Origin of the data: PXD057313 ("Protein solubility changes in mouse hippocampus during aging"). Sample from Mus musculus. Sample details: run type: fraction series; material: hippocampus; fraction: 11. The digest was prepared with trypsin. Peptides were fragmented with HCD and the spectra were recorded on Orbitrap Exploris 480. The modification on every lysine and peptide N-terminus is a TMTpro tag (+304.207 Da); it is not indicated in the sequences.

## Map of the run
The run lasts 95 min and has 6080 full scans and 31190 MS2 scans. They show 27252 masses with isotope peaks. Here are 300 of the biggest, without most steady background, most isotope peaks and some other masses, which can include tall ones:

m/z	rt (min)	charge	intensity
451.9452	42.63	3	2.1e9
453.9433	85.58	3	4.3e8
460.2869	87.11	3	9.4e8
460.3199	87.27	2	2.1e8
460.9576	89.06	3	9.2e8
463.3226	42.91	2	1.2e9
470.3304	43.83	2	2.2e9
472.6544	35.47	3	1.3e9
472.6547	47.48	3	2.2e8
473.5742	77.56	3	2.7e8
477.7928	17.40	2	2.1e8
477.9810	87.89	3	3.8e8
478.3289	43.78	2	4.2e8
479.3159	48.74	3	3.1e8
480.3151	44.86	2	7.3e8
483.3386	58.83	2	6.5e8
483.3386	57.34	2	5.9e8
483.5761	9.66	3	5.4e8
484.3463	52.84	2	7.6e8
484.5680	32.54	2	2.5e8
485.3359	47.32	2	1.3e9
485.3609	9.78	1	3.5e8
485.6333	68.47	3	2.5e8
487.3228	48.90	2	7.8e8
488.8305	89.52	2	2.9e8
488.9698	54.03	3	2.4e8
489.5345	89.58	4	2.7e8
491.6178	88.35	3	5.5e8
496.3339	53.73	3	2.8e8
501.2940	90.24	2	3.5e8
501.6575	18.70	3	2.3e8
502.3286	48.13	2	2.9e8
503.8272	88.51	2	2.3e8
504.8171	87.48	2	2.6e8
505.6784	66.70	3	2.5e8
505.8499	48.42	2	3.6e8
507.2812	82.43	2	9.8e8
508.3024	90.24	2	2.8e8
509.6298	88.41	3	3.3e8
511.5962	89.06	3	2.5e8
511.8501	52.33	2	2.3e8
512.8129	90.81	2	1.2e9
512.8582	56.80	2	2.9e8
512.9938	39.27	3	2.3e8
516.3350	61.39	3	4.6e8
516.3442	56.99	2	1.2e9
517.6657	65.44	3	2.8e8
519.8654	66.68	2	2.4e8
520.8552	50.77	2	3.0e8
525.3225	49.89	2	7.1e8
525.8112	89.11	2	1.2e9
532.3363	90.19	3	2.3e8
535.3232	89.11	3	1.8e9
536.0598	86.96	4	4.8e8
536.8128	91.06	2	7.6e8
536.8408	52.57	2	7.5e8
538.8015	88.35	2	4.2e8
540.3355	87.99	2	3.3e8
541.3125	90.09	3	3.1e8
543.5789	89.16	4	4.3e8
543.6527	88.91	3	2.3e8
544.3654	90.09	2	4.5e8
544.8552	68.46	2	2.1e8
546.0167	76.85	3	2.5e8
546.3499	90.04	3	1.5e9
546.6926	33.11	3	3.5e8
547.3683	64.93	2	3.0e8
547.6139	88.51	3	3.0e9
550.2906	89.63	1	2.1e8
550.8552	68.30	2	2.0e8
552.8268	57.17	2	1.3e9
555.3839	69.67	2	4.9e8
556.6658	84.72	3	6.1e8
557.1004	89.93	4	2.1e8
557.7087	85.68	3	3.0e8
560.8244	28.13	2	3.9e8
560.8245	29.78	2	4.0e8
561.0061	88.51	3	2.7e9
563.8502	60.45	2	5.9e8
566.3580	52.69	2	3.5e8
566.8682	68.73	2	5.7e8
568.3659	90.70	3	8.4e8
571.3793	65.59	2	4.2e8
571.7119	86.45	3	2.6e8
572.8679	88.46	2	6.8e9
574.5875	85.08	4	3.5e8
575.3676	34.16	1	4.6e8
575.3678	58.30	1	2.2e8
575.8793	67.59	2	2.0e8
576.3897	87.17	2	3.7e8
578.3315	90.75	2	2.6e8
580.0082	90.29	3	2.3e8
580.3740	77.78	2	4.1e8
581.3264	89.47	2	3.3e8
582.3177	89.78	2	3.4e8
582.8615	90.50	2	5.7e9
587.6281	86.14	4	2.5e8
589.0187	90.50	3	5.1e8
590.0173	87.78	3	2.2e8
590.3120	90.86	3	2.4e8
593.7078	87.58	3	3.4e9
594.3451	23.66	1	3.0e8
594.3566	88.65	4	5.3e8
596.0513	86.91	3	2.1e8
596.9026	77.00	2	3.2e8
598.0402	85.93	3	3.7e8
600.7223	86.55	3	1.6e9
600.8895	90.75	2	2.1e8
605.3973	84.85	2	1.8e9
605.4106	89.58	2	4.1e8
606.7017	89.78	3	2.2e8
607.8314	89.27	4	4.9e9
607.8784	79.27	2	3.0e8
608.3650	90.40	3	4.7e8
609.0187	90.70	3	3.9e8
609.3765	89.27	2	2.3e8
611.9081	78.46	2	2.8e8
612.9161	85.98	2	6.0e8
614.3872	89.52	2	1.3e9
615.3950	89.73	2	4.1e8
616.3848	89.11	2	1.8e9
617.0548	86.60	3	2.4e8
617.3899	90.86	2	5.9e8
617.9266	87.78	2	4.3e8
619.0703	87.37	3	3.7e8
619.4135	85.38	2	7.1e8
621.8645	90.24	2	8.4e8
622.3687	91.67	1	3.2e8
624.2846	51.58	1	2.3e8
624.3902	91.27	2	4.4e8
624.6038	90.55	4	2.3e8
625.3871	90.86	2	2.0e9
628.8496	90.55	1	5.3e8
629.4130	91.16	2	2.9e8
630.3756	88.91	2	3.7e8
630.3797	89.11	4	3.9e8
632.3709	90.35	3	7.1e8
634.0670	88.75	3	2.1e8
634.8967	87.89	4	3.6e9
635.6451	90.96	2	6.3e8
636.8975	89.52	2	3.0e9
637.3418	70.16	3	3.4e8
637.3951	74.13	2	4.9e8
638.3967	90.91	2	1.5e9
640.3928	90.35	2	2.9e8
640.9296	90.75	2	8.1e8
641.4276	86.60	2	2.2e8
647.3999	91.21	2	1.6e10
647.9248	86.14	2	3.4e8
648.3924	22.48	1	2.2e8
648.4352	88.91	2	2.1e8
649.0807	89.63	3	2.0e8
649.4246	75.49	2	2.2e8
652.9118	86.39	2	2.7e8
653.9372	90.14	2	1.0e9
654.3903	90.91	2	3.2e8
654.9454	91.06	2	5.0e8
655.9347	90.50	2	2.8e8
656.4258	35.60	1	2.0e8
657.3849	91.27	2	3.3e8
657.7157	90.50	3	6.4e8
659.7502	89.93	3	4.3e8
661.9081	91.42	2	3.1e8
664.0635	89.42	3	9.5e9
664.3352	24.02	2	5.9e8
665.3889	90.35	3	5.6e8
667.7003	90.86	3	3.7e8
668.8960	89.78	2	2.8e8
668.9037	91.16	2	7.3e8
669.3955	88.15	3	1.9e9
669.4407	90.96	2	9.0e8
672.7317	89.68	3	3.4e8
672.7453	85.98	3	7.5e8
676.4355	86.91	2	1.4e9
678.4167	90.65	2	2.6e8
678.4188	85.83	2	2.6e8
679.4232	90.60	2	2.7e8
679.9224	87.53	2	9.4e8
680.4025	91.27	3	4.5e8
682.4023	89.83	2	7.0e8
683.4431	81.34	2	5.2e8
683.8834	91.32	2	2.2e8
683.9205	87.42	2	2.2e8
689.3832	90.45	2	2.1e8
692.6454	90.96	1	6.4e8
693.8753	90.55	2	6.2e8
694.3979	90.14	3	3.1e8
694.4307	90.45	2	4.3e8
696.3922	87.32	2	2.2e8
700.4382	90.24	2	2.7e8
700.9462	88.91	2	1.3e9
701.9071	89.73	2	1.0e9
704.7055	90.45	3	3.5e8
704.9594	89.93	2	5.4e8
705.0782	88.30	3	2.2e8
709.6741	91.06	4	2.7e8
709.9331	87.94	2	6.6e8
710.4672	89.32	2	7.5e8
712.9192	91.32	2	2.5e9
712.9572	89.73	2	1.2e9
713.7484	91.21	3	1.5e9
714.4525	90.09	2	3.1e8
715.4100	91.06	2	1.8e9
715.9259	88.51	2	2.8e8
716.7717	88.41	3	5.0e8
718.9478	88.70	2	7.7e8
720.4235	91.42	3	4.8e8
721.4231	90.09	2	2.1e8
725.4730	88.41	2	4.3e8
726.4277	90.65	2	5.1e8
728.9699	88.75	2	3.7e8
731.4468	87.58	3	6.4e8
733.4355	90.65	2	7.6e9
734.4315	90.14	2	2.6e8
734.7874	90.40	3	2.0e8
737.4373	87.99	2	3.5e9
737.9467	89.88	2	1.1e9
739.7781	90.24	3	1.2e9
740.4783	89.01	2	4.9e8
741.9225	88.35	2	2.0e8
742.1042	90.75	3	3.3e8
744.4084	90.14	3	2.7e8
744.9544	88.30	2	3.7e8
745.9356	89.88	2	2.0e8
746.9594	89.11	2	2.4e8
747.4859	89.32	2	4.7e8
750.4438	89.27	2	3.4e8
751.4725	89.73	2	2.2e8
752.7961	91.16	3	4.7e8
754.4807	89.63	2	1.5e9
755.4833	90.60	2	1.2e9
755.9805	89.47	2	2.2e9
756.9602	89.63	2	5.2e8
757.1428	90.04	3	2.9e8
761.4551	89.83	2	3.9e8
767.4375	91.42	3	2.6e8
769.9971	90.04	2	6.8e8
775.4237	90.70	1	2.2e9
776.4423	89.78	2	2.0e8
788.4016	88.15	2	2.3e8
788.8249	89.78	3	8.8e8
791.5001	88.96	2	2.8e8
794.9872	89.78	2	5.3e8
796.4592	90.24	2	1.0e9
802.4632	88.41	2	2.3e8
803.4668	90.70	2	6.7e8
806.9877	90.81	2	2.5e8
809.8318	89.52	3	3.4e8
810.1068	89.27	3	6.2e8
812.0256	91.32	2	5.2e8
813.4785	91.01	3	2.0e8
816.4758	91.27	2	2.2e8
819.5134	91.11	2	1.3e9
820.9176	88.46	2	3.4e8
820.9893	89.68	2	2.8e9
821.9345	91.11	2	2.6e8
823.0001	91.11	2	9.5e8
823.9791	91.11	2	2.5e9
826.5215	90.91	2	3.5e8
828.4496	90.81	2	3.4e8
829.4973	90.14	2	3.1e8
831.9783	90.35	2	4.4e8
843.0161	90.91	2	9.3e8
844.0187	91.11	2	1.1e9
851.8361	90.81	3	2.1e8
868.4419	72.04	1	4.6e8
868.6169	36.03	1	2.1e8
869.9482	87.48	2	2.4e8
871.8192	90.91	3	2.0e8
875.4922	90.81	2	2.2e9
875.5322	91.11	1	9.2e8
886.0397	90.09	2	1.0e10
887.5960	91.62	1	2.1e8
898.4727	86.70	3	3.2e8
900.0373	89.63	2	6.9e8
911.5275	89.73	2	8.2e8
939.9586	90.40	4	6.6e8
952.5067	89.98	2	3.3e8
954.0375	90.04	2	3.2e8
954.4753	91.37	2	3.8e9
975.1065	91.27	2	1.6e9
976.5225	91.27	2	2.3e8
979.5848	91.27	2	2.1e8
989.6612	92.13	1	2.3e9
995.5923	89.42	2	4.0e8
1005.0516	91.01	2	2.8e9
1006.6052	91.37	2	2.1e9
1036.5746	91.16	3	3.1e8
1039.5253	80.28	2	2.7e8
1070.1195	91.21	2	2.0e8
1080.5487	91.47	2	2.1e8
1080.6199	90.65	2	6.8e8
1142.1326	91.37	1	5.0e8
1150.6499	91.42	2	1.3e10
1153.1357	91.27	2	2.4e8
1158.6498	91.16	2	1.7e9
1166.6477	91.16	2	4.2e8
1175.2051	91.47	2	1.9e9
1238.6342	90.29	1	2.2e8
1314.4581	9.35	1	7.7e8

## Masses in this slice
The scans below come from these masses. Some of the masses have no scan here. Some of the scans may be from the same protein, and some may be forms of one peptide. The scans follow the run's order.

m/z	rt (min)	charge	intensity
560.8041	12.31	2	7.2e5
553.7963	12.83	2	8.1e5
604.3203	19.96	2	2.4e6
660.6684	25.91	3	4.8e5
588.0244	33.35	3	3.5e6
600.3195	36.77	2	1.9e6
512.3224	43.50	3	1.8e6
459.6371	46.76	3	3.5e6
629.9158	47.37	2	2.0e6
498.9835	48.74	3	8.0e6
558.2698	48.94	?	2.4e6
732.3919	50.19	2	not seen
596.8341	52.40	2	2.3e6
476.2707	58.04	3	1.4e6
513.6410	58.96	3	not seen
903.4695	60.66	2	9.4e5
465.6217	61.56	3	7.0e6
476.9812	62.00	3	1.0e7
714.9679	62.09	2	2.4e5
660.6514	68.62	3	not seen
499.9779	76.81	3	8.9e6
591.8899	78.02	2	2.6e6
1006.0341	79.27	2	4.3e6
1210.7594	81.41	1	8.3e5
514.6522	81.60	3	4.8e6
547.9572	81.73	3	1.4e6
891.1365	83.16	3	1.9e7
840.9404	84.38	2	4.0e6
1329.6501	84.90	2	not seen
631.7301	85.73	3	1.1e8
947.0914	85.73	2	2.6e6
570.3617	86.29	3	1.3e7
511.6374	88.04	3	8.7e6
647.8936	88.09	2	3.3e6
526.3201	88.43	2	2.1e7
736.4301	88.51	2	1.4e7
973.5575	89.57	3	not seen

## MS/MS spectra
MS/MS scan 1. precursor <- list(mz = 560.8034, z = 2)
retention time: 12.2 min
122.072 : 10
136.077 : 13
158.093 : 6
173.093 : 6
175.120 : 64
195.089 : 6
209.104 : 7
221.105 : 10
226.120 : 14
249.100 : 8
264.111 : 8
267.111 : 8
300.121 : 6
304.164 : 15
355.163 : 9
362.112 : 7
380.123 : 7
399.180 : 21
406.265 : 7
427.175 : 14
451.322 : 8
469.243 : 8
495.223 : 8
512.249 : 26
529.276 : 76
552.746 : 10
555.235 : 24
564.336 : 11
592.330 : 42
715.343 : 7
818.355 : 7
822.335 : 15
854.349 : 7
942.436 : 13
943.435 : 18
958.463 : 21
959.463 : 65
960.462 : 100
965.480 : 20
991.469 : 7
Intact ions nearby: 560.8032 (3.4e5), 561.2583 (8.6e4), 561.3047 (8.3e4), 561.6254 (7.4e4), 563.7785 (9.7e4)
Candidate peptides:
1) TGEPQER	good
Source protein: Protein ELFN1 (Elfn1, Q8C8T7)
Fragment annotation:
158.093,y1-NH3
175.120,y1
304.164,y2
355.163,internal EPQ
406.265,b1
512.249,y4-NH3
529.276,y4
564.336,a3
592.330,b3
715.343,y6

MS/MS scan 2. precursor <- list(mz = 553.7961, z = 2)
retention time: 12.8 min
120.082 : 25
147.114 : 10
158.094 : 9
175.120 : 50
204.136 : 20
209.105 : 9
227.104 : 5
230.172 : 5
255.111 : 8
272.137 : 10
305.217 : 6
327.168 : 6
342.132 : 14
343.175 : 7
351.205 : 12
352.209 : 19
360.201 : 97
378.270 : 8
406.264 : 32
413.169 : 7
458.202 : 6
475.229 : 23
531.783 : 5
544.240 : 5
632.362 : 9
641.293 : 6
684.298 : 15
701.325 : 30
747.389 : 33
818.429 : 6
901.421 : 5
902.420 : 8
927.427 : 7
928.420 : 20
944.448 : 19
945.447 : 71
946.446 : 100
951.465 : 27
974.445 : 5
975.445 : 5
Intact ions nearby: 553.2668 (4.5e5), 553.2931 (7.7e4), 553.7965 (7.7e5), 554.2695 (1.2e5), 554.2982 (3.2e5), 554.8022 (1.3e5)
Candidate peptides:
1) TPEDANR	good
Source protein: Apoptosis-inducing factor 3 (Aifm3, Q3TY86)
Fragment annotation:
158.094,y1-NH3
175.120,y1
227.104,internal PE
272.137,y2-NH3
305.217,tag ion
342.132,internal PED
343.175,y3-NH3
360.201,y3
378.270,a1
406.264,b1
413.169,internal PEDA
458.202,y4-NH3
475.229,y4
632.362,b3
684.298,y6-NH3
701.325,y6
747.389,b4
818.429,b5

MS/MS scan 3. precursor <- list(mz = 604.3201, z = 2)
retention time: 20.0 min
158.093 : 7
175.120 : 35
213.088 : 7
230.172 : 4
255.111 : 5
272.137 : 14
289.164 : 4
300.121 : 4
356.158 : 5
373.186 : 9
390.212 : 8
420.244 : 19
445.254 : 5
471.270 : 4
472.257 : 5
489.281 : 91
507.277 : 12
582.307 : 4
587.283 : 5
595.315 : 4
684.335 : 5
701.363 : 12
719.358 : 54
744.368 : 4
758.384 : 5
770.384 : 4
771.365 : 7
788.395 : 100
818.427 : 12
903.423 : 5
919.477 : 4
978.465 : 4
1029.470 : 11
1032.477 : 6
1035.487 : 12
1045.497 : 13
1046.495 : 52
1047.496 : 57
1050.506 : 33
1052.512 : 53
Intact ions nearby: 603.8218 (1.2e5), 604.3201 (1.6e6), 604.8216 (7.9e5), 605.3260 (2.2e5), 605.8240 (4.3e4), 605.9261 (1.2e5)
Candidate peptides:
1) DSPDVTNR	firm
Source protein: Spectrin beta chain, erythrocytic (Sptb, P15508)
Fragment annotation:
158.093,y1-NH3
175.120,y1
213.088,internal PD
272.137,y2-NH3
289.164,y2
300.121,internal SPD
373.186,y3-NH3
390.212,y3
420.244,b1
471.270,y4-H2O
472.257,y4-NH3
489.281,y4
507.277,b2
587.283,y5-NH3
595.315,prec-H2O(2+)
684.335,y6-NH3
701.363,y6
719.358,b4
770.384,y7-H2O
771.365,y7-NH3
788.395,y7
818.427,b5
919.477,b6

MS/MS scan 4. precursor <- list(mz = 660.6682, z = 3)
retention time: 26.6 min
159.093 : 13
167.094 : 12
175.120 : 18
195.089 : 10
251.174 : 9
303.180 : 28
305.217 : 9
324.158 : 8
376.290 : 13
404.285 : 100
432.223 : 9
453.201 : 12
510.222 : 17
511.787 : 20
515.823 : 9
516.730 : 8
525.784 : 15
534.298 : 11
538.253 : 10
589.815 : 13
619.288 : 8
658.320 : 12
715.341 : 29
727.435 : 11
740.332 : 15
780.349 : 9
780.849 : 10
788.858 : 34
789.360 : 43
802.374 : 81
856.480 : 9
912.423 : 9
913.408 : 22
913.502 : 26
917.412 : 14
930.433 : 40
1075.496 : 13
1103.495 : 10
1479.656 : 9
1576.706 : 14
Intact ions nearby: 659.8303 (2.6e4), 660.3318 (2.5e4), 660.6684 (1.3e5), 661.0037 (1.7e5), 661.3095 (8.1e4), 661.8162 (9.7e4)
Candidate peptides:
1) VPPEEGHQSGPEEQR	firm
Source protein: Capping protein-inhibiting regulator of actin dynamics (Cracd, Q5PR69)
Fragment annotation:
167.094,internal GH-CO
175.120,y1
195.089,internal GH
303.180,y2
305.217,tag ion
324.158,internal PPE
376.290,a1
404.285,b1
432.223,y3
453.201,internal PPEE
510.222,internal PPEEG
525.784,b7(2+)
589.815,b8(2+)
658.320,y5
715.341,y6
727.435,b4
740.332,y13(2+)
780.349,y14-NH3(2+)
780.849,y14-NH3(2+) 13C
788.858,y14(2+)
789.360,y14(2+) 13C
802.374,y7
856.480,b5
912.423,y8-H2O
913.408,y8-NH3
913.502,b6
930.433,y8
1479.656,y13
1576.706,y14

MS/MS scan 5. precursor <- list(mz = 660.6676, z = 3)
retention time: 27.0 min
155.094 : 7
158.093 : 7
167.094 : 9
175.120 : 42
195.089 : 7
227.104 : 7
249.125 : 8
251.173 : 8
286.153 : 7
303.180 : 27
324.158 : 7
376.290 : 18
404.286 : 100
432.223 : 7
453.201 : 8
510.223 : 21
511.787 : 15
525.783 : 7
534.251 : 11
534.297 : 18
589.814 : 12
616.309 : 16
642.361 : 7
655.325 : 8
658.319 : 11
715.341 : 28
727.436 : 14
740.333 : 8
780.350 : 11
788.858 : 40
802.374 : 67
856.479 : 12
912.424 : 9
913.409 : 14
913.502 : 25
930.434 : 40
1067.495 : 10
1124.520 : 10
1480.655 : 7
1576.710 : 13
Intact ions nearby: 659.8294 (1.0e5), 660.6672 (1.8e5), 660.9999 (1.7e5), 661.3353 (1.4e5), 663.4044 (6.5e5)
The same precursor as scan 4 and at about the same time. Recurring here: scan 4's y3, y5, y6, y7, y8, y13(2+), y14 and y14(2+).
Candidate peptides:
1) VPPEEGHQSGPEEQR	firm
Source protein: Capping protein-inhibiting regulator of actin dynamics (Cracd, Q5PR69)
Fragment annotation:
158.093,y1-NH3
167.094,internal GH-CO
175.120,y1
195.089,internal GH
227.104,internal PE
286.153,y2-NH3
303.180,y2
324.158,internal PPE
376.290,a1
404.286,b1
432.223,y3
453.201,internal PPEE
510.223,internal PPEEG
525.783,b7(2+)
534.251,y9(2+)
589.814,b8(2+)
658.319,y5
715.341,y6
727.436,b4
740.333,y13(2+)
780.350,y14-NH3(2+)
788.858,y14(2+)
802.374,y7
856.479,b5
912.424,y8-H2O
913.409,y8-NH3
913.502,b6
930.434,y8
1067.495,y9
1124.520,y10
1576.710,y14

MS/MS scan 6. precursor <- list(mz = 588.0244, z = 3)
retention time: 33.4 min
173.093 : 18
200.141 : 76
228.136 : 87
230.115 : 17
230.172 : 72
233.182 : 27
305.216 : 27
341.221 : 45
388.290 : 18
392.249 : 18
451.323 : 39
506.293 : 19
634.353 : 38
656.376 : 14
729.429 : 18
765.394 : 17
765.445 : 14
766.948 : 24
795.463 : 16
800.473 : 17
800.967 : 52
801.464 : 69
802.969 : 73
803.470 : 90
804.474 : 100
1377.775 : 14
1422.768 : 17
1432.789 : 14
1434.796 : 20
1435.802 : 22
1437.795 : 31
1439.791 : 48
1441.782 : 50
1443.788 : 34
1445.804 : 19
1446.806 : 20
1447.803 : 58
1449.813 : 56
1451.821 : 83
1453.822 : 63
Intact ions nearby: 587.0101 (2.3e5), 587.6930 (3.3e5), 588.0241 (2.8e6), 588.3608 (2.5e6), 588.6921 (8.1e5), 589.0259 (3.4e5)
Candidate peptides:
1) SNQMNKK	good
Source protein: Dynamin-1 (Dnm1, P39053)
Fragment annotation:
305.216,tag ion
392.249,b1
451.323,y1
506.293,b2
634.353,b3
656.376,b6(2+)
765.394,b4

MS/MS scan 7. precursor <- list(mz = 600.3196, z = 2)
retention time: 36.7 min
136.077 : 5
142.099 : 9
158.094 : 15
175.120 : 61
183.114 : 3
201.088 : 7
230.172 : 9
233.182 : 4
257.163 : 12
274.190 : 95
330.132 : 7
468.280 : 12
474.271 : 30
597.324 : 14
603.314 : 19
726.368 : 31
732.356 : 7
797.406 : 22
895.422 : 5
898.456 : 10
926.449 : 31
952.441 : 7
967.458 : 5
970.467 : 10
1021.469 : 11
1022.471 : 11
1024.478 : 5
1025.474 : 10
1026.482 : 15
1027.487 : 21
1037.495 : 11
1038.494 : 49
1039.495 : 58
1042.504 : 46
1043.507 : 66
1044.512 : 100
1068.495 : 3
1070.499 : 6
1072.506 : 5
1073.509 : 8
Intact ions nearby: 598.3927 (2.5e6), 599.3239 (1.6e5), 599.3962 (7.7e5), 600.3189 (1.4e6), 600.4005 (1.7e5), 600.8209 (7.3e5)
Candidate peptides:
1) YEEAEVR	firm
Source protein: Ubiquitin carboxyl-terminal hydrolase 8 (Usp8, Q80U87)
Fragment annotation:
136.077,Imm-Y
158.094,y1-NH3
175.120,y1
201.088,internal EA
257.163,y2-NH3
274.190,y2
330.132,internal EEA
468.280,b1
474.271,y4
597.324,b2
603.314,y5
726.368,b3
732.356,y6
797.406,b4
898.456,a5
926.449,b5

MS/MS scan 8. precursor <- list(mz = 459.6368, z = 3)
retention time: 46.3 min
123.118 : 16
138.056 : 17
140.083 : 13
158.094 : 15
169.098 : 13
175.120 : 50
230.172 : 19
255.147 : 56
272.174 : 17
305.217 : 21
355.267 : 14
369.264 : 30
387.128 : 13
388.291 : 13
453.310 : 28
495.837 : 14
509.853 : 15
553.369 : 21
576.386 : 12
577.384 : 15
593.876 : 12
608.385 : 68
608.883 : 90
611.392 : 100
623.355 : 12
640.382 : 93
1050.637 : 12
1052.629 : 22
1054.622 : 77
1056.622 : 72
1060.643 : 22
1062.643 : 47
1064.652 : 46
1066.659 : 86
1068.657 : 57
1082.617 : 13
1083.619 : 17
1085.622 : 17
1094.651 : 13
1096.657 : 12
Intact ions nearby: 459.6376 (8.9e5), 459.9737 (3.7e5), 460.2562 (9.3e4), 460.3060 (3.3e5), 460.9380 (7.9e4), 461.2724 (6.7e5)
Candidate peptides:
1) KPALSPR	firm
Source protein: Capping protein-inhibiting regulator of actin dynamics (Cracd, Q5PR69)
Fragment annotation:
158.094,y1-NH3
175.120,y1
255.147,y2-NH3
272.174,y2
305.217,tag ion
369.264,b1(2+)
453.310,b3(2+)
509.853,b4(2+)
553.369,b5(2+)
623.355,y6-NH3
640.382,y6

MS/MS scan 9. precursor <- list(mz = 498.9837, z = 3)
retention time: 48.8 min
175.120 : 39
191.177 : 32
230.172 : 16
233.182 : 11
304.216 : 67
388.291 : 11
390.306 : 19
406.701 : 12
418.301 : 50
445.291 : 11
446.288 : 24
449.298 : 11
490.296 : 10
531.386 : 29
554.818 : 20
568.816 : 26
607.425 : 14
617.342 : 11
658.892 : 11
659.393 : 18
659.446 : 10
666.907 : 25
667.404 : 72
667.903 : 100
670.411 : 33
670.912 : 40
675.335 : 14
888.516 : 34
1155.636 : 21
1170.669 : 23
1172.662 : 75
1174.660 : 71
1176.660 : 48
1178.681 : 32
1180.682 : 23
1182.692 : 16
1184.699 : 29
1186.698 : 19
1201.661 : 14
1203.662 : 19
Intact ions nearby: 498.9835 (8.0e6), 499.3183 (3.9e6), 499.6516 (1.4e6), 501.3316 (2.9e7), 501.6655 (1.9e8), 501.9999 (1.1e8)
Candidate peptides:
1) ILQNDKR	good
Source protein: Transcription elongation regulator 1 (Tcerg1, Q8CGF7)
Fragment annotation:
175.120,y1
304.216,y2(2+)
390.306,a1
418.301,b1
531.386,b2
607.425,y2
659.446,b3
888.516,b5

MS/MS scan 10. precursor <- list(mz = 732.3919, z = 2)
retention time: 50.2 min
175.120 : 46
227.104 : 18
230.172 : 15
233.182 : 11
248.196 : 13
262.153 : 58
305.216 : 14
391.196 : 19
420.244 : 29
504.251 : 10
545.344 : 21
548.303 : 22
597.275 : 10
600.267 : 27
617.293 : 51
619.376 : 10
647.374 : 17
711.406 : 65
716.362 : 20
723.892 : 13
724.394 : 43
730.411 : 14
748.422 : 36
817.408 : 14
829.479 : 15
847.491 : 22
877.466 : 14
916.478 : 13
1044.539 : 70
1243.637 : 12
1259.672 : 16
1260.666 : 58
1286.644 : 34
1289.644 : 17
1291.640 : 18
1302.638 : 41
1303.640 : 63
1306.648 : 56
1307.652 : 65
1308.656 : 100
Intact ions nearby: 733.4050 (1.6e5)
Candidate peptides:
1) DQVTVPEESR	firm
Source protein: Immunoglobulin superfamily DCC subclass member 4 (Igdcc4, Q9EQS9)
Fragment annotation:
175.120,y1
227.104,internal PE
262.153,y2
305.216,tag ion
391.196,y3
420.244,b1
548.303,b2
600.267,y5-NH3
617.293,y5
619.376,a3
647.374,b3
716.362,y6
730.411,b4-H2O
748.422,b4
817.408,y7
829.479,b5-H2O
847.491,b5
916.478,y8
1044.539,y9

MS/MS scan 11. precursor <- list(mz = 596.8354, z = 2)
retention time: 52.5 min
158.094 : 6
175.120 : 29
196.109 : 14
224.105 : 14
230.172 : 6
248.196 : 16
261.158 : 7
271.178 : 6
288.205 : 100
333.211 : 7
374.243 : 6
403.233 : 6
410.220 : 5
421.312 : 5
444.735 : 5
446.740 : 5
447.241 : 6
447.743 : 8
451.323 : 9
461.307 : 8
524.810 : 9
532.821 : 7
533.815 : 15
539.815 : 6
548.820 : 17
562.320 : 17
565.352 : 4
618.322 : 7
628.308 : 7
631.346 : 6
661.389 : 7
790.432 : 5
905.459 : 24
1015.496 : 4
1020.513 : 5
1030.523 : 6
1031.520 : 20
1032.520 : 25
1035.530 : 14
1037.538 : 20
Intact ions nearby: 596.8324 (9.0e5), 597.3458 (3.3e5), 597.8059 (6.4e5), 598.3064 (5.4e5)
Candidate peptides:
1) GAEVEDLR	good
Source protein: Kinesin-like protein KIF1C (Kif1c, O35071)
Fragment annotation:
158.094,y1-NH3
175.120,y1
271.178,y2-NH3
288.205,y2
403.233,y3
562.320,b3
631.346,y5
661.389,b4
790.432,b5
905.459,b6

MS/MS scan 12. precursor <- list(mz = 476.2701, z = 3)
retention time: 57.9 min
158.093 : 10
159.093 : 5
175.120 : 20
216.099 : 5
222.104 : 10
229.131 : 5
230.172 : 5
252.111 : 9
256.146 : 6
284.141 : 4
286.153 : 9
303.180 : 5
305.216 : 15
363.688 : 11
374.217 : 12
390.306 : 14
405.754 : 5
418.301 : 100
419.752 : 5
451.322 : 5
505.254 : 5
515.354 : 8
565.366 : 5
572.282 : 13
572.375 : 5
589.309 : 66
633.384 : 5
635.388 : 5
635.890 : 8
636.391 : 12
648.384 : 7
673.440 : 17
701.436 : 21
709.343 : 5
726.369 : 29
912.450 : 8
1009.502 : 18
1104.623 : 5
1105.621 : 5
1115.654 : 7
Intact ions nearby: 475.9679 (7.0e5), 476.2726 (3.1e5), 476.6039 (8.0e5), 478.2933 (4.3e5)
Candidate peptides:
1) LPWHNTAGAR	good
Source protein: Protein TANC1 (Tanc1, B9EJ77)
Fragment annotation:
158.093,y1-NH3
159.093,Imm-W
175.120,y1
216.099,internal NT
229.131,y2-NH3
252.111,internal HN
256.146,internal PW-CO
284.141,internal PW
286.153,y3-NH3
303.180,y3
305.216,tag ion
363.688,y7(2+)
374.217,y4
390.306,a1
418.301,b1
419.752,b4(2+)
505.254,y9(2+)
515.354,b2
572.282,y6-NH3
589.309,y6
673.440,a3
701.436,b3
709.343,y7-NH3
726.369,y7
912.450,y8
1009.502,y9

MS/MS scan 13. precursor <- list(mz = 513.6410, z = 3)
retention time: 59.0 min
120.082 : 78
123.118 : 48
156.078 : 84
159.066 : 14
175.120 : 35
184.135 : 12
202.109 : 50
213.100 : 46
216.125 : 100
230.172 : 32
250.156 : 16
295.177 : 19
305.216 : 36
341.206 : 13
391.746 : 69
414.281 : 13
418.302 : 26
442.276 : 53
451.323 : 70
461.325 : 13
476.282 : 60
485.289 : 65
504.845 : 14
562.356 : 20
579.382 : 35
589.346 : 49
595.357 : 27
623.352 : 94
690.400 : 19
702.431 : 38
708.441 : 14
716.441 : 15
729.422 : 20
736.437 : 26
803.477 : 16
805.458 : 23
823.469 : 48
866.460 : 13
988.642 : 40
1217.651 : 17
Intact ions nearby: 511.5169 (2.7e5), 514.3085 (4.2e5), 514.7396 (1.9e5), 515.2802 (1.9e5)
Candidate peptides:
1) GNFLSHQK	firm
Source protein: Zinc finger protein 260 (Znf260, Q62513)
Fragment annotation:
120.082,Imm-F
305.216,tag ion
451.323,y1
476.282,b2
562.356,y2-NH3
579.382,y2
589.346,y7(2+)
595.357,a3
623.352,b3
708.441,a4
716.441,y3
736.437,b4
803.477,y4
805.458,b5-H2O
823.469,b5

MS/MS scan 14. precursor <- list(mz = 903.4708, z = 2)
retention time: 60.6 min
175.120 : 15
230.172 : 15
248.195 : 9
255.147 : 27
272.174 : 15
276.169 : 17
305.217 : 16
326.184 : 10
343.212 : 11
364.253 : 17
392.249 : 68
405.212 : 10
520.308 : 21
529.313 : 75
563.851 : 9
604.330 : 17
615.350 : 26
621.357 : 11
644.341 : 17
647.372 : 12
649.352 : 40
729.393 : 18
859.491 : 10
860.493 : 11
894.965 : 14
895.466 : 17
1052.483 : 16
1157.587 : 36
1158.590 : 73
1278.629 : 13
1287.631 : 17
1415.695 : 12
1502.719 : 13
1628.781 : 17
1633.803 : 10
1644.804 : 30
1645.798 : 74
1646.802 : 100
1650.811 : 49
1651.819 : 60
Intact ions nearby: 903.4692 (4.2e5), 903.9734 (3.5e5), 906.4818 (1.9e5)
Candidate peptides:
1) SQEPISSEDSVAPR	firm
Source protein: KICSTOR complex protein SZT2 (Szt2, A2A9C3)
Fragment annotation:
175.120,y1
255.147,y2-NH3
272.174,y2
305.217,tag ion
326.184,y3-NH3
343.212,y3
364.253,a1
392.249,b1
520.308,b2
529.313,y5
621.357,a3
644.341,y6
649.352,b3
859.491,b5
860.493,b5 13C
1157.587,y11

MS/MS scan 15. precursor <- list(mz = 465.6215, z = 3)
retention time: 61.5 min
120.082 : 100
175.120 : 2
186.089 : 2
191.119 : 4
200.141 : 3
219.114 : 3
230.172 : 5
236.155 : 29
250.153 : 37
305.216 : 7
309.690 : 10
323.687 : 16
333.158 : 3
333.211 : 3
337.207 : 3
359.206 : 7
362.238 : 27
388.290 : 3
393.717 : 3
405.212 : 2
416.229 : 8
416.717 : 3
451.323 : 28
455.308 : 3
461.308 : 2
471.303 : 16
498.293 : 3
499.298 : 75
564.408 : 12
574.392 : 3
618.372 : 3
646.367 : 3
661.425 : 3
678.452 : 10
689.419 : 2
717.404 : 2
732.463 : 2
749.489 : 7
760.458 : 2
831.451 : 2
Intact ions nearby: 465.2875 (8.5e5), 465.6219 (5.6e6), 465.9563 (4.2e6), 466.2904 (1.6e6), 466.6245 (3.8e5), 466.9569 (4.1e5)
Candidate peptides:
1) GHFANLK	firm
Source protein: Trafficking protein particle complex subunit 9 (Trappc9, Q3U0M1)
Fragment annotation:
120.082,Imm-F
186.089,internal AN
191.119,internal FA-CO
219.114,internal FA
250.153,b2(2+)
305.216,tag ion
323.687,b3(2+)
333.158,internal FAN
359.206,b4(2+)
362.238,b1
416.229,b5(2+)
451.323,y1
471.303,a2
499.298,b2
564.408,y2
618.372,a3
646.367,b3
661.425,y3-NH3
678.452,y3
717.404,b4
732.463,y4-NH3
749.489,y4
831.451,b5

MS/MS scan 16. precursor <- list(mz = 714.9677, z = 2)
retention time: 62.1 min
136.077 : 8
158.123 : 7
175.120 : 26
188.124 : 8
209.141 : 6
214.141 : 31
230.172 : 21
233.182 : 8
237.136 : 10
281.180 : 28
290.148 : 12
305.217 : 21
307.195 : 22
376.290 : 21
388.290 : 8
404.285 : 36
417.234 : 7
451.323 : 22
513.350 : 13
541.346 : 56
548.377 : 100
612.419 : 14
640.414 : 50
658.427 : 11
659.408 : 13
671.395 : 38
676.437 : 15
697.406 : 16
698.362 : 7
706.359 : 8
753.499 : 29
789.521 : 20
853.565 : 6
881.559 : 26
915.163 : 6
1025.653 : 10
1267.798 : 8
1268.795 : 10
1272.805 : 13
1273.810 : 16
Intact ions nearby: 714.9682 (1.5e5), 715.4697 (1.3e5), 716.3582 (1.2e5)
Candidate peptides:
1) VHVIQPK	tentative
2) VHVLQPK	tentative
These differ only by I and L, which have the same mass.
Source protein: C-Jun-amino-terminal kinase-interacting protein 3 (Mapk8ip3, Q9ESN9)
Fragment annotation for the leading candidate:
209.141,internal HV-CO
237.136,internal HV
305.217,tag ion
376.290,a1
404.285,b1
451.323,y1
513.350,a2
541.346,b2
548.377,y2
612.419,a3
640.414,b3
658.427,y3-H2O
659.408,y3-NH3
676.437,y3
753.499,b4
789.521,y4
853.565,a5
881.559,b5
1025.653,y6

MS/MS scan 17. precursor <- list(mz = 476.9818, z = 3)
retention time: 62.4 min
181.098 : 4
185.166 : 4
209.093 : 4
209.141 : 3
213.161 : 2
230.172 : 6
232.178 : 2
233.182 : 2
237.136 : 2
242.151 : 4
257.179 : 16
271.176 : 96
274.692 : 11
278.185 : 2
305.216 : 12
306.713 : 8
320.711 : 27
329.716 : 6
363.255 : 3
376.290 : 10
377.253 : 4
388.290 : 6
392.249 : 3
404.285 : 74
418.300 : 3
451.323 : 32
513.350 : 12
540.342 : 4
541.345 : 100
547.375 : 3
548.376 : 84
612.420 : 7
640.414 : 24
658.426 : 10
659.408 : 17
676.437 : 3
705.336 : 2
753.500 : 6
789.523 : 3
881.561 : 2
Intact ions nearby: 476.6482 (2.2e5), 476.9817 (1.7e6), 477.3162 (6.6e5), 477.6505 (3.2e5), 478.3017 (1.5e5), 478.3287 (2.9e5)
Candidate peptides:
1) VHVIQPK	tentative
2) VHVLQPK	tentative
These differ only by I and L, which have the same mass.
Source protein: C-Jun-amino-terminal kinase-interacting protein 3 (Mapk8ip3, Q9ESN9)
Fragment annotation for the leading candidate:
185.166,internal VI-CO
209.141,internal HV-CO
213.161,internal VI
237.136,internal HV
242.151,internal IQ
271.176,b2(2+)
274.692,y2(2+)
305.216,tag ion
320.711,b3(2+)
376.290,a1
377.253,b4(2+)
404.285,b1
451.323,y1
513.350,a2
541.345,b2
548.376,y2
612.420,a3
640.414,b3
658.426,y3-H2O
659.408,y3-NH3
676.437,y3
753.500,b4
789.523,y4
881.561,b5

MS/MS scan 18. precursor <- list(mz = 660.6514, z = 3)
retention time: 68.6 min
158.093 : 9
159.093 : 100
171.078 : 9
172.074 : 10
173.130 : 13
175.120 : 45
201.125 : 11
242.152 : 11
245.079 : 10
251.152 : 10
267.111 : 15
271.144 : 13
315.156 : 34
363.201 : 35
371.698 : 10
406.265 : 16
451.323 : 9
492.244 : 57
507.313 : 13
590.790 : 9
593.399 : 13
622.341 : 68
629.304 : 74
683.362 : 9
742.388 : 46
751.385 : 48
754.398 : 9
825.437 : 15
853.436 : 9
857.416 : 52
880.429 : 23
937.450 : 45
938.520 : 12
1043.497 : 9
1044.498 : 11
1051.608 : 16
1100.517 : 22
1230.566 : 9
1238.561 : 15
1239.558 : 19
Candidate peptides:
1) TTDEEGWDLHESTR	firm
Source protein: tRNA-uridine aminocarboxypropyltransferase 1 (Dtwd1, Q9D8U7)
Fragment annotation:
158.093,y1-NH3
159.093,Imm-W
175.120,y1
245.079,internal DE
251.152,internal LH
267.111,internal HE
315.156,y5(2+)
363.201,y3
371.698,y6(2+)
406.265,b1
492.244,y4
507.313,b2
622.341,b3
629.304,y5
742.388,y6
751.385,b4
857.416,y7
880.429,b5
937.450,b6
1043.497,y8
1044.498,y8 13C
1100.517,y9
1238.561,b8
1239.558,b8 13C

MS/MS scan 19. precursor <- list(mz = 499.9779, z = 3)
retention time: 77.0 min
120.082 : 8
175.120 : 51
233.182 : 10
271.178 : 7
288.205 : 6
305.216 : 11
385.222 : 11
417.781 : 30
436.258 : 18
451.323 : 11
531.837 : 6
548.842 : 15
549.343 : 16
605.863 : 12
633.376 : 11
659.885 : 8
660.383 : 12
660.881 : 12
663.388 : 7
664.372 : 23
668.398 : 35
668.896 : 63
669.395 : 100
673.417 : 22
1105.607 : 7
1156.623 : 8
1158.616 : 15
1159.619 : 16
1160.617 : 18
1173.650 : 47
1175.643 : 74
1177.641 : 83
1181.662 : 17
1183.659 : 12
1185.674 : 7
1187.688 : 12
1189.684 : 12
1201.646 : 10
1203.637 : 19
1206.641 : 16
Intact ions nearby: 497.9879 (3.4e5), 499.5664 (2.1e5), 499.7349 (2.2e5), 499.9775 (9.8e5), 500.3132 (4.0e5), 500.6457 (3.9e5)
Candidate peptides:
1) MIDKNLR	firm
Source protein: Guanine nucleotide-binding protein G(i) subunit alpha-2 (Gnai2, P08752)
Fragment annotation:
175.120,y1
271.178,y2-NH3
288.205,y2
305.216,tag ion
385.222,y3-NH3
417.781,y4(2+)
436.258,b1
531.837,y6(2+)
548.842,b4(2+)
549.343,b2
605.863,b5(2+)
664.372,b3

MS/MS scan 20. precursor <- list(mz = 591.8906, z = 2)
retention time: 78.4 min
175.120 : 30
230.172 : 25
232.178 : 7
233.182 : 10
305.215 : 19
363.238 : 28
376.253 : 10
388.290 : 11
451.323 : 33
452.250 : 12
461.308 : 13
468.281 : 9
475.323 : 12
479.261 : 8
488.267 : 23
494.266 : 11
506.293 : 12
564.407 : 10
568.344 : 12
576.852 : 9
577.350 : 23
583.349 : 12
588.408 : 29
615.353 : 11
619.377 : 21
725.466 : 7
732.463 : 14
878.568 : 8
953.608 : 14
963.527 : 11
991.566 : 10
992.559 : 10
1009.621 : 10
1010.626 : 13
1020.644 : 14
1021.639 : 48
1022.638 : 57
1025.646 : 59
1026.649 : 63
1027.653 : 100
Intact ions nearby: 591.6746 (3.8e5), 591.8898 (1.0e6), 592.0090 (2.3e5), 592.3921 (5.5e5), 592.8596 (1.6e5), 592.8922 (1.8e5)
Candidate peptides:
1) AVLHVALR	good
Source protein: Glucose-6-phosphate isomerase (Gpi, P06745)
Fragment annotation:
175.120,y1
305.215,tag ion
363.238,b4(2+)
376.253,b1
475.323,b2
588.408,b3
725.466,b4

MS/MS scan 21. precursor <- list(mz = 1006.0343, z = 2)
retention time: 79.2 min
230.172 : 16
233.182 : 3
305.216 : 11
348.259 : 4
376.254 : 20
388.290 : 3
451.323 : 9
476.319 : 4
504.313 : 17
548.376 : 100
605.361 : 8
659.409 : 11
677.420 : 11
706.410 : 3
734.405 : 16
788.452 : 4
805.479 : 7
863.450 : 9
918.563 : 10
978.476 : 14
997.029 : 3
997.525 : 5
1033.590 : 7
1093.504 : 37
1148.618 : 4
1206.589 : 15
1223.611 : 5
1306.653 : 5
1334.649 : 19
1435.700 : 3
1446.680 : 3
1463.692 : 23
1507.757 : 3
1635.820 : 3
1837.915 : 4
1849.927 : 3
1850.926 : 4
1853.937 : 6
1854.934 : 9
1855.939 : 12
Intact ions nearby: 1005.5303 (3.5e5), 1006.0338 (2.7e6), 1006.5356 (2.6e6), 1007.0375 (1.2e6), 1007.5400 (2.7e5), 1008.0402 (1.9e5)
Candidate peptides:
1) AQTEEDDLQEPK	firm
Source protein: A-kinase anchor protein 12 (Akap12, Q9WTQ5)
Fragment annotation:
305.216,tag ion
348.259,a1
376.254,b1
451.323,y1
476.319,a2
504.313,b2
548.376,y2
605.361,b3
659.409,y3-H2O
677.420,y3
706.410,a4
734.405,b4
788.452,y4-NH3
805.479,y4
863.450,b5
918.563,y5
978.476,b6
997.029,prec-H2O(2+)
997.525,prec-NH3(2+)
1033.590,y6
1093.504,b7
1148.618,y7
1206.589,b8
1306.653,a9
1334.649,b9
1435.700,a10
1463.692,b10
1507.757,y10
1635.820,y11

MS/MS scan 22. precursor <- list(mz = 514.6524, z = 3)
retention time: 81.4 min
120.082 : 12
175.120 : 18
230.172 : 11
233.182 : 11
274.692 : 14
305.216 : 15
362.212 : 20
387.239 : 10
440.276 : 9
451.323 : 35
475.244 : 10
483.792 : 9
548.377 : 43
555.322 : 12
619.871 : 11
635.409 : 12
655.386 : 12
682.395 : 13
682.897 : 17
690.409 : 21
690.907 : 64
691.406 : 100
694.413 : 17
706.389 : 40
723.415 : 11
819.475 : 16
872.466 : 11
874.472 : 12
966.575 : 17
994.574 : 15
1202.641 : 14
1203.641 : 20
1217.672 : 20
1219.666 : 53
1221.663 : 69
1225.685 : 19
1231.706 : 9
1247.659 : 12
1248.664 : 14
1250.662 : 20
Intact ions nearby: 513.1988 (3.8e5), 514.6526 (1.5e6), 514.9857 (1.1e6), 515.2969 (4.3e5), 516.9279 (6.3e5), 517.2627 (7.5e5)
Candidate peptides:
1) FRDIASPK	good
Source protein: Cartilage acidic protein 1 (Crtac1, Q8R555)
Fragment annotation:
120.082,Imm-F
274.692,y2(2+)
305.216,tag ion
362.212,b3(2+)
451.323,y1
548.377,y2
635.409,y3
706.389,b3-NH3
723.415,b3
819.475,b4-NH3
966.575,a6
994.574,b6

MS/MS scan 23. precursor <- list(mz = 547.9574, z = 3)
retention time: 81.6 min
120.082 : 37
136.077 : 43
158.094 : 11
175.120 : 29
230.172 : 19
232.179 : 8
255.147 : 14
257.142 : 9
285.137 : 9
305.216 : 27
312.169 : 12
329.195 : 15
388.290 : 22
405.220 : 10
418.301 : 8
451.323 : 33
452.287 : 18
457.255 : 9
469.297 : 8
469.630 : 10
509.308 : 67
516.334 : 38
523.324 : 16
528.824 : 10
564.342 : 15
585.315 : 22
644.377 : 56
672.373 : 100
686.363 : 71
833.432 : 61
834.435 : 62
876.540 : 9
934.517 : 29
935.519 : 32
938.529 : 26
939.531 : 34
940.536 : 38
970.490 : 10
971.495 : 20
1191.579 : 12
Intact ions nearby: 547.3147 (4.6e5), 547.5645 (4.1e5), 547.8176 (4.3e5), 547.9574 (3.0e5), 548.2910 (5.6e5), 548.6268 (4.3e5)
Candidate peptides:
1) FGYHFTQQGPR	firm
Source protein: Tropomodulin-1 (Tmod1, P49813) (or a close relative)
Fragment annotation:
120.082,Imm-F
136.077,Imm-Y
158.094,y1-NH3
175.120,y1
255.147,y2-NH3
257.142,internal HF-CO
285.137,internal HF
305.216,tag ion
312.169,y3-NH3
329.195,y3
405.220,b4(2+)
452.287,b1
457.255,y4
509.308,b2
585.315,y5
644.377,a3
672.373,b3
686.363,y6
833.432,y7
834.435,y7 13C
970.490,y8

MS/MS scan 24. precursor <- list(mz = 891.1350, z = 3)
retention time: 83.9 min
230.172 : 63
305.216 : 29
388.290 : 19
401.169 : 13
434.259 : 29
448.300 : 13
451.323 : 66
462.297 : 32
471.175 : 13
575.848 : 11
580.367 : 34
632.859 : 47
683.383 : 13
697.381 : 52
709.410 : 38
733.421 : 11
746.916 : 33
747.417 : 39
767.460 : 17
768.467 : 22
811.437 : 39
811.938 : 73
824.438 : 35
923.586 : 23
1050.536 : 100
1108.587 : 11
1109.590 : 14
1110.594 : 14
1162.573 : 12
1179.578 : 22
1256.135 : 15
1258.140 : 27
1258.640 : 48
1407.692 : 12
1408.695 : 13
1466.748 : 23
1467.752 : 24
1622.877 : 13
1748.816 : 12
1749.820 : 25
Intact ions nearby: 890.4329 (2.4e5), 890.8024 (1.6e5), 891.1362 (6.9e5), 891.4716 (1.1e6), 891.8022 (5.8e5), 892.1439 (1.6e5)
Candidate peptides:
1) EGKPEDEVEPEDEEK	firm
Source protein: Transcription elongation factor A protein-like 3 (Tceal3, Q8R0A5)
Fragment annotation:
305.216,tag ion
434.259,b1
451.323,y1
462.297,b3(2+)
471.175,internal PEDE
580.367,y2
632.859,b6(2+)
697.381,b7(2+)
709.410,y3
746.916,b8(2+)
747.417,b8(2+) 13C
811.437,b9(2+)
811.938,b9(2+) 13C
824.438,y4
923.586,b3
1050.536,y6
1179.578,y7
1407.692,y9
1408.695,y9 13C
1748.816,y12

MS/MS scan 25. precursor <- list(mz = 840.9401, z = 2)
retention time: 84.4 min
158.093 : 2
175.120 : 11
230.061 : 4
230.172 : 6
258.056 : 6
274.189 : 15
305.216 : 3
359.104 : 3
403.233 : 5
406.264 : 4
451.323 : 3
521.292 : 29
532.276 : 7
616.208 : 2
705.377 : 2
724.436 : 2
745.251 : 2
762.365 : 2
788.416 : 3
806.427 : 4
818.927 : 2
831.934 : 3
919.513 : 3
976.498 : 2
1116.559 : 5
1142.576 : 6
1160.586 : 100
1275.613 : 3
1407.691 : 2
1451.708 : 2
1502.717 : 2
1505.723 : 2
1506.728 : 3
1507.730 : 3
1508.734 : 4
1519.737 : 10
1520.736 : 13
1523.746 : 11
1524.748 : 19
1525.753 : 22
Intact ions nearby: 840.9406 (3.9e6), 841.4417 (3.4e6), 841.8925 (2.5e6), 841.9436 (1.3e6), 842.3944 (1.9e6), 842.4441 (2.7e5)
Candidate peptides:
1) TDPSTLTEEEVR	firm
Source protein: Monofunctional C1-tetrahydrofolate synthase, mitochondrial (Mthfd1l, Q3V3R1)
Fragment annotation:
158.093,y1-NH3
175.120,y1
274.189,y2
305.216,tag ion
403.233,y3
406.264,b1
521.292,b2
532.276,y4
705.377,b4
762.365,y6
788.416,b5-H2O
806.427,b5
831.934,prec-H2O(2+)
919.513,b6
976.498,y8
1142.576,y10-H2O
1160.586,y10
1275.613,y11
1407.691,b10

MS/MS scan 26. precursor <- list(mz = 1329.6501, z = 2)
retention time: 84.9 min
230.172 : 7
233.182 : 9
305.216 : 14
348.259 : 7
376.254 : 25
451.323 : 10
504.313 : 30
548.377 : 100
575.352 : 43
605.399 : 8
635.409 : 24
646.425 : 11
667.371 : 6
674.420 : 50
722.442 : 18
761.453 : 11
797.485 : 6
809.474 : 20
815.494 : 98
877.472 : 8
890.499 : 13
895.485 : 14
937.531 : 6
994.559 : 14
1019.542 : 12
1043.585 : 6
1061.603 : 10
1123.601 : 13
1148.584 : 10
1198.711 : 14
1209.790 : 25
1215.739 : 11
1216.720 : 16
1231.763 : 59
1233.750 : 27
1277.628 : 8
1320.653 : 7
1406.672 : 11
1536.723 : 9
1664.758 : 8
Candidate peptides:
1) AQAVSEEEEEEEGQSSSPK	good
Source protein: ATP-dependent RNA helicase DDX24 (Ddx24, Q9ESV0)
Fragment annotation:
305.216,tag ion
348.259,a1
376.254,b1
451.323,y1
504.313,b2
548.377,y2
575.352,b3
635.409,y3
646.425,a4
674.420,b4
722.442,y4
761.453,b5
809.474,y5
890.499,b6
937.531,y6
994.559,y7
1019.542,b7
1123.601,y8
1148.584,b8
1277.628,b9
1320.653,prec-H2O(2+)
1406.672,b10
1664.758,b12

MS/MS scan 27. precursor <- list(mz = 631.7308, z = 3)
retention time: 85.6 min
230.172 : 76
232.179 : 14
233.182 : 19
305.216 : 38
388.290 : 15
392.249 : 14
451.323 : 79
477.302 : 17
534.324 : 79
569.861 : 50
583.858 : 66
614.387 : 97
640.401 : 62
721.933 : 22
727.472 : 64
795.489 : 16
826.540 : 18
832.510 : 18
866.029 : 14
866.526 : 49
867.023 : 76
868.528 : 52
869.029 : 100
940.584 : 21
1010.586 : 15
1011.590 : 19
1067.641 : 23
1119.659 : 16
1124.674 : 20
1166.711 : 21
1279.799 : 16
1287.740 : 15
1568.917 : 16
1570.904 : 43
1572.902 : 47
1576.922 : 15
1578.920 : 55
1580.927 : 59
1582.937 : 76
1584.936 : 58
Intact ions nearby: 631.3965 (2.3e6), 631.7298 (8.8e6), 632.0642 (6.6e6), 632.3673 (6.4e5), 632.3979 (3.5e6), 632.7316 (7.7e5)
Candidate peptides:
1) SKENVLYK	firm
Source protein: 26S proteasome regulatory subunit 4 (Psmc1, P62192)
Fragment annotation:
305.216,tag ion
392.249,b1
451.323,y1
477.302,b3(2+)
534.324,b4(2+)
583.858,b5(2+)
614.387,y2
640.401,b6(2+)
721.933,b7(2+)
727.472,y3
826.540,y4
940.584,y5
1067.641,b4
1166.711,b5
1279.799,b6

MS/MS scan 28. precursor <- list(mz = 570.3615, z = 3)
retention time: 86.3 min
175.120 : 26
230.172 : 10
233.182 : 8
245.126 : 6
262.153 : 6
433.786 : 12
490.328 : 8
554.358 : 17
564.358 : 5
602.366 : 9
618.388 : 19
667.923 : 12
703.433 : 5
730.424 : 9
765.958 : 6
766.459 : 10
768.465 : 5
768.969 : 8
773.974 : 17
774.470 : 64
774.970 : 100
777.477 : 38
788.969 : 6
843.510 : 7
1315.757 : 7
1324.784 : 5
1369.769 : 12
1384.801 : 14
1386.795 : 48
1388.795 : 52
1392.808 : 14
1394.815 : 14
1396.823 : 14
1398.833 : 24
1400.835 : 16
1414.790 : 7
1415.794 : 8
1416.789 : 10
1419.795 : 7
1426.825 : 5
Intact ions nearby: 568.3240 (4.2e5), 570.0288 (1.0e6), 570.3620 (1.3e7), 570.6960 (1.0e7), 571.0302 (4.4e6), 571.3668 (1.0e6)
Candidate peptides:
1) EKLQQVISR	firm
Source protein: Spectrin beta chain, erythrocytic (Sptb, P15508)
Fragment annotation:
175.120,y1
245.126,y2-NH3
262.153,y2
433.786,b2(2+)
490.328,b3(2+)
554.358,b4(2+)
564.358,prec-H2O(3+)
602.366,y5
618.388,b5(2+)
667.923,b6(2+)
730.424,y6
843.510,y7

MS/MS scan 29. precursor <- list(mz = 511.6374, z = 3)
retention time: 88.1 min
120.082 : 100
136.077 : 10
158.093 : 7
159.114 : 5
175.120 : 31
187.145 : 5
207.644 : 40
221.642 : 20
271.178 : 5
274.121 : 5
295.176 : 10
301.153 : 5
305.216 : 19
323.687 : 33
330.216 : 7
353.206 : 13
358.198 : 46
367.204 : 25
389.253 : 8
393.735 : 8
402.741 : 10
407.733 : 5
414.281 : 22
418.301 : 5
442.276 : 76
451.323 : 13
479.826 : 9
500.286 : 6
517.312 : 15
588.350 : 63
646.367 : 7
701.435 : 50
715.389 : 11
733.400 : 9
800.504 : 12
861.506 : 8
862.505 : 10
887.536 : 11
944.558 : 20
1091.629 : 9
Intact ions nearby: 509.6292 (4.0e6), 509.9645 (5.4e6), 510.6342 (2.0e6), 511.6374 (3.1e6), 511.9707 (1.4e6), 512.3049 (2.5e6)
Candidate peptides:
1) HFGSVIAQTIR	firm
Source protein: FAS-associated factor 1 (Faf1, P54731)
Fragment annotation:
120.082,Imm-F
158.093,y1-NH3
175.120,y1
221.642,b1(2+)
271.178,y2-NH3
295.176,b2(2+)
301.153,internal AQT
305.216,tag ion
323.687,b3(2+)
358.198,b4-H2O(2+)
367.204,b4(2+)
389.253,y3
407.733,b5-H2O(2+)
414.281,a1
442.276,b1
500.286,y4-NH3
517.312,y4
588.350,y5
646.367,b3
701.435,y6
715.389,b4-H2O
733.400,b4
800.504,y7
887.536,y8
944.558,y9
1091.629,y10

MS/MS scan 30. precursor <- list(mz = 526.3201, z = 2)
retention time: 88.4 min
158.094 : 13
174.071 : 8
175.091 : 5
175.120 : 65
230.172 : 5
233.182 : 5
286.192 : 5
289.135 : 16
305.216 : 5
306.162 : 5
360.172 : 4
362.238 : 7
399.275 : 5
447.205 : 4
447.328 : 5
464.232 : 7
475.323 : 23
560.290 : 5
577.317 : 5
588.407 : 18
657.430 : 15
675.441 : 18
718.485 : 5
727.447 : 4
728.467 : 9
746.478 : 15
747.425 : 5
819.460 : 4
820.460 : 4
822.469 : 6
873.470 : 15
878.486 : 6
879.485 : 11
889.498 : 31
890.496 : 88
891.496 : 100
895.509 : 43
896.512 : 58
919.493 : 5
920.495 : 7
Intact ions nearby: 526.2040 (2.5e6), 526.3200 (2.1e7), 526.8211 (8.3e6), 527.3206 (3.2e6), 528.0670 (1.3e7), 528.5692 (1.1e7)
Candidate peptides:
1) GLLSAMR	firm
Source protein: Metabotropic glutamate receptor 1 (Grm1, P97772)
Fragment annotation:
158.094,y1-NH3
175.120,y1
289.135,y2-NH3
305.216,tag ion
306.162,y2
360.172,y3-NH3
362.238,b1
447.205,y4-NH3
447.328,a2
464.232,y4
475.323,b2
560.290,y5-NH3
577.317,y5
588.407,b3
657.430,b4-H2O
675.441,b4
718.485,a5
728.467,b5-H2O
746.478,b5

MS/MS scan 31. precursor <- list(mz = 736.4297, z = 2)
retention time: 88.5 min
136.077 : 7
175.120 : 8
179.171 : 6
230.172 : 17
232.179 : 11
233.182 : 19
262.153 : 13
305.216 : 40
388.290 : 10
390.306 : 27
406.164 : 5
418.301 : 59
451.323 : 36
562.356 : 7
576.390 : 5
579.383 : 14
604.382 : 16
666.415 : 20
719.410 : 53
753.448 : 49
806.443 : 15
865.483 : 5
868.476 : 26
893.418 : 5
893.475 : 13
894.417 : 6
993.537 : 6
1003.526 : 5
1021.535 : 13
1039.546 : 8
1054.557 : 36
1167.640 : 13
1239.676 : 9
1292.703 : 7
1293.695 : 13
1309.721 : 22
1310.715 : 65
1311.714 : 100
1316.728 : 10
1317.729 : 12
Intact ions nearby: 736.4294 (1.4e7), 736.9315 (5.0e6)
Candidate peptides:
1) LWDSSQK	tentative
2) IWDSSQK	tentative
These differ only by I and L, which have the same mass.
Source protein: WD repeat and coiled-coil-containing protein (Wdcp, A0A1Y7VJP4) (or a close relative)
Fragment annotation for the leading candidate:
305.216,tag ion
390.306,a1
418.301,b1
451.323,y1
562.356,y2-NH3
576.390,a2
579.383,y2
604.382,b2
666.415,y3
719.410,b3
753.448,y4
806.443,b4
865.483,a5
868.476,y5
893.475,b5
993.537,a6
1003.526,b6-H2O
1021.535,b6
1054.557,y6

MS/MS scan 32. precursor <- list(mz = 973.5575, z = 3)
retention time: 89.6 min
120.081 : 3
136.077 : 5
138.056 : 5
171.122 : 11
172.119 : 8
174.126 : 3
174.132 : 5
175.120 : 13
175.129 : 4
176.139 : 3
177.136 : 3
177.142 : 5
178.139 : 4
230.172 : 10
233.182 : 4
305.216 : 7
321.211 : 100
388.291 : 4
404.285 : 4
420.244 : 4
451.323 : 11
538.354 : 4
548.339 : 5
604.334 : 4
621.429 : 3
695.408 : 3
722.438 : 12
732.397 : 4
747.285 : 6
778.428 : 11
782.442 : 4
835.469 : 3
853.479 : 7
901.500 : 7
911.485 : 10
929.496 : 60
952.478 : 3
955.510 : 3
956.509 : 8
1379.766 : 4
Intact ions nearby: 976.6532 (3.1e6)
Candidate peptides:
1) GSVFSAPSASGTPNKETAGLK	good
Source protein: Caldesmon 1 (Cald1, E9QA15)
Fragment annotation:
120.081,Imm-F
305.216,tag ion
451.323,y1
548.339,b3
621.429,y3
695.408,b4
782.442,b5
835.469,b6-H2O
853.479,b6

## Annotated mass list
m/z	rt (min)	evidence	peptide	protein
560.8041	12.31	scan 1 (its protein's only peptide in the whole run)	TGEPQER	Elfn1 (rests on one peptide)
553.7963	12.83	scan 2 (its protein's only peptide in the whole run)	TPEDANR	Aifm3 (rests on one peptide)
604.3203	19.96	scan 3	DSPDVTNR	Sptb
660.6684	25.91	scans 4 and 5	VPPEEGHQSGPEEQR	Cracd
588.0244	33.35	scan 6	SNQMNKK	Dnm1
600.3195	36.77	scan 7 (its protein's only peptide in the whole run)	YEEAEVR	Usp8 (rests on one peptide)
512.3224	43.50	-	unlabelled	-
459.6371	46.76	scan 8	KPALSPR	Cracd
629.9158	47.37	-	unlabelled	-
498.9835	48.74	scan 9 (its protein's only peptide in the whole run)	ILQNDKR	Tcerg1 (rests on one peptide)
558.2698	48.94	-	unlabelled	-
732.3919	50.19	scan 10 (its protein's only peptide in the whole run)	DQVTVPEESR	Igdcc4 (rests on one peptide)
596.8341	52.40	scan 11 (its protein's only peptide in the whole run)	GAEVEDLR	Kif1c (rests on one peptide)
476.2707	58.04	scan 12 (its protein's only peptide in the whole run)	LPWHNTAGAR	Tanc1 (rests on one peptide)
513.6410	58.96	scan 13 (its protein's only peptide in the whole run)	GNFLSHQK	Znf260 (rests on one peptide)
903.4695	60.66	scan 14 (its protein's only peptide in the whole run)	SQEPISSEDSVAPR	Szt2 (rests on one peptide)
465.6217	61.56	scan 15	GHFANLK	Trappc9
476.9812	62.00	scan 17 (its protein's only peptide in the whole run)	VHVIQPK (I or L uncertain)	Mapk8ip3 (rests on one peptide)
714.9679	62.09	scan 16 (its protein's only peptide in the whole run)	VHVIQPK (I or L uncertain)	Mapk8ip3 (rests on one peptide)
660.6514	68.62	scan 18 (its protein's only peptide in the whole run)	TTDEEGWDLHESTR	Dtwd1 (rests on one peptide)
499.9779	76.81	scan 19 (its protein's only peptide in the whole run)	MIDKNLR	Gnai2 (rests on one peptide)
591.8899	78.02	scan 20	AVLHVALR	Gpi
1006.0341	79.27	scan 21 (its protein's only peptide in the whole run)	AQTEEDDLQEPK	Akap12 (rests on one peptide)
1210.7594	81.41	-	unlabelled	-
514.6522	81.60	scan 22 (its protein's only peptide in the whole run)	FRDIASPK	Crtac1 (rests on one peptide)
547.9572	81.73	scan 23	FGYHFTQQGPR	Tmod1 (or a close relative)
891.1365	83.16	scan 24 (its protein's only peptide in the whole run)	EGKPEDEVEPEDEEK	Tceal3 (rests on one peptide)
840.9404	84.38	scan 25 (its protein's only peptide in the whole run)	TDPSTLTEEEVR	Mthfd1l (rests on one peptide)
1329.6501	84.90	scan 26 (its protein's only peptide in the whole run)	AQAVSEEEEEEEGQSSSPK	Ddx24 (rests on one peptide)
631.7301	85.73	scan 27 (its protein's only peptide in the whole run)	SKENVLYK	Psmc1 (rests on one peptide)
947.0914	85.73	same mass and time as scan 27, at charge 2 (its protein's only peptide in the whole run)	SKENVLYK	Psmc1 (rests on one peptide)
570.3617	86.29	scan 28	EKLQQVISR	Sptb
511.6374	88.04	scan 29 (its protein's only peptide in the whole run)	HFGSVIAQTIR	Faf1 (rests on one peptide)
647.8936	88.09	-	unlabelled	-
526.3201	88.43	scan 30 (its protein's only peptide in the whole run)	GLLSAMR	Grm1 (rests on one peptide)
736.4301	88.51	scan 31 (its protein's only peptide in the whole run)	LWDSSQK (I or L uncertain)	Wdcp (or a close relative) (rests on one peptide)
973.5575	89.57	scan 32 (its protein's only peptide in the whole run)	GSVFSAPSASGTPNKETAGLK	Cald1 (rests on one peptide)

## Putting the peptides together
- Scans 3 and 28: 2 peptides of Spectrin beta chain, erythrocytic (Sptb, P15508). These scans cover residues 807-814 and 1973-1981 of its 2128 residues.
- Scans 4, 5 and 8: 2 peptides of Capping protein-inhibiting regulator of actin dynamics (Cracd, Q5PR69). These scans cover residues 301-315 and 972-978 of its 1291 residues.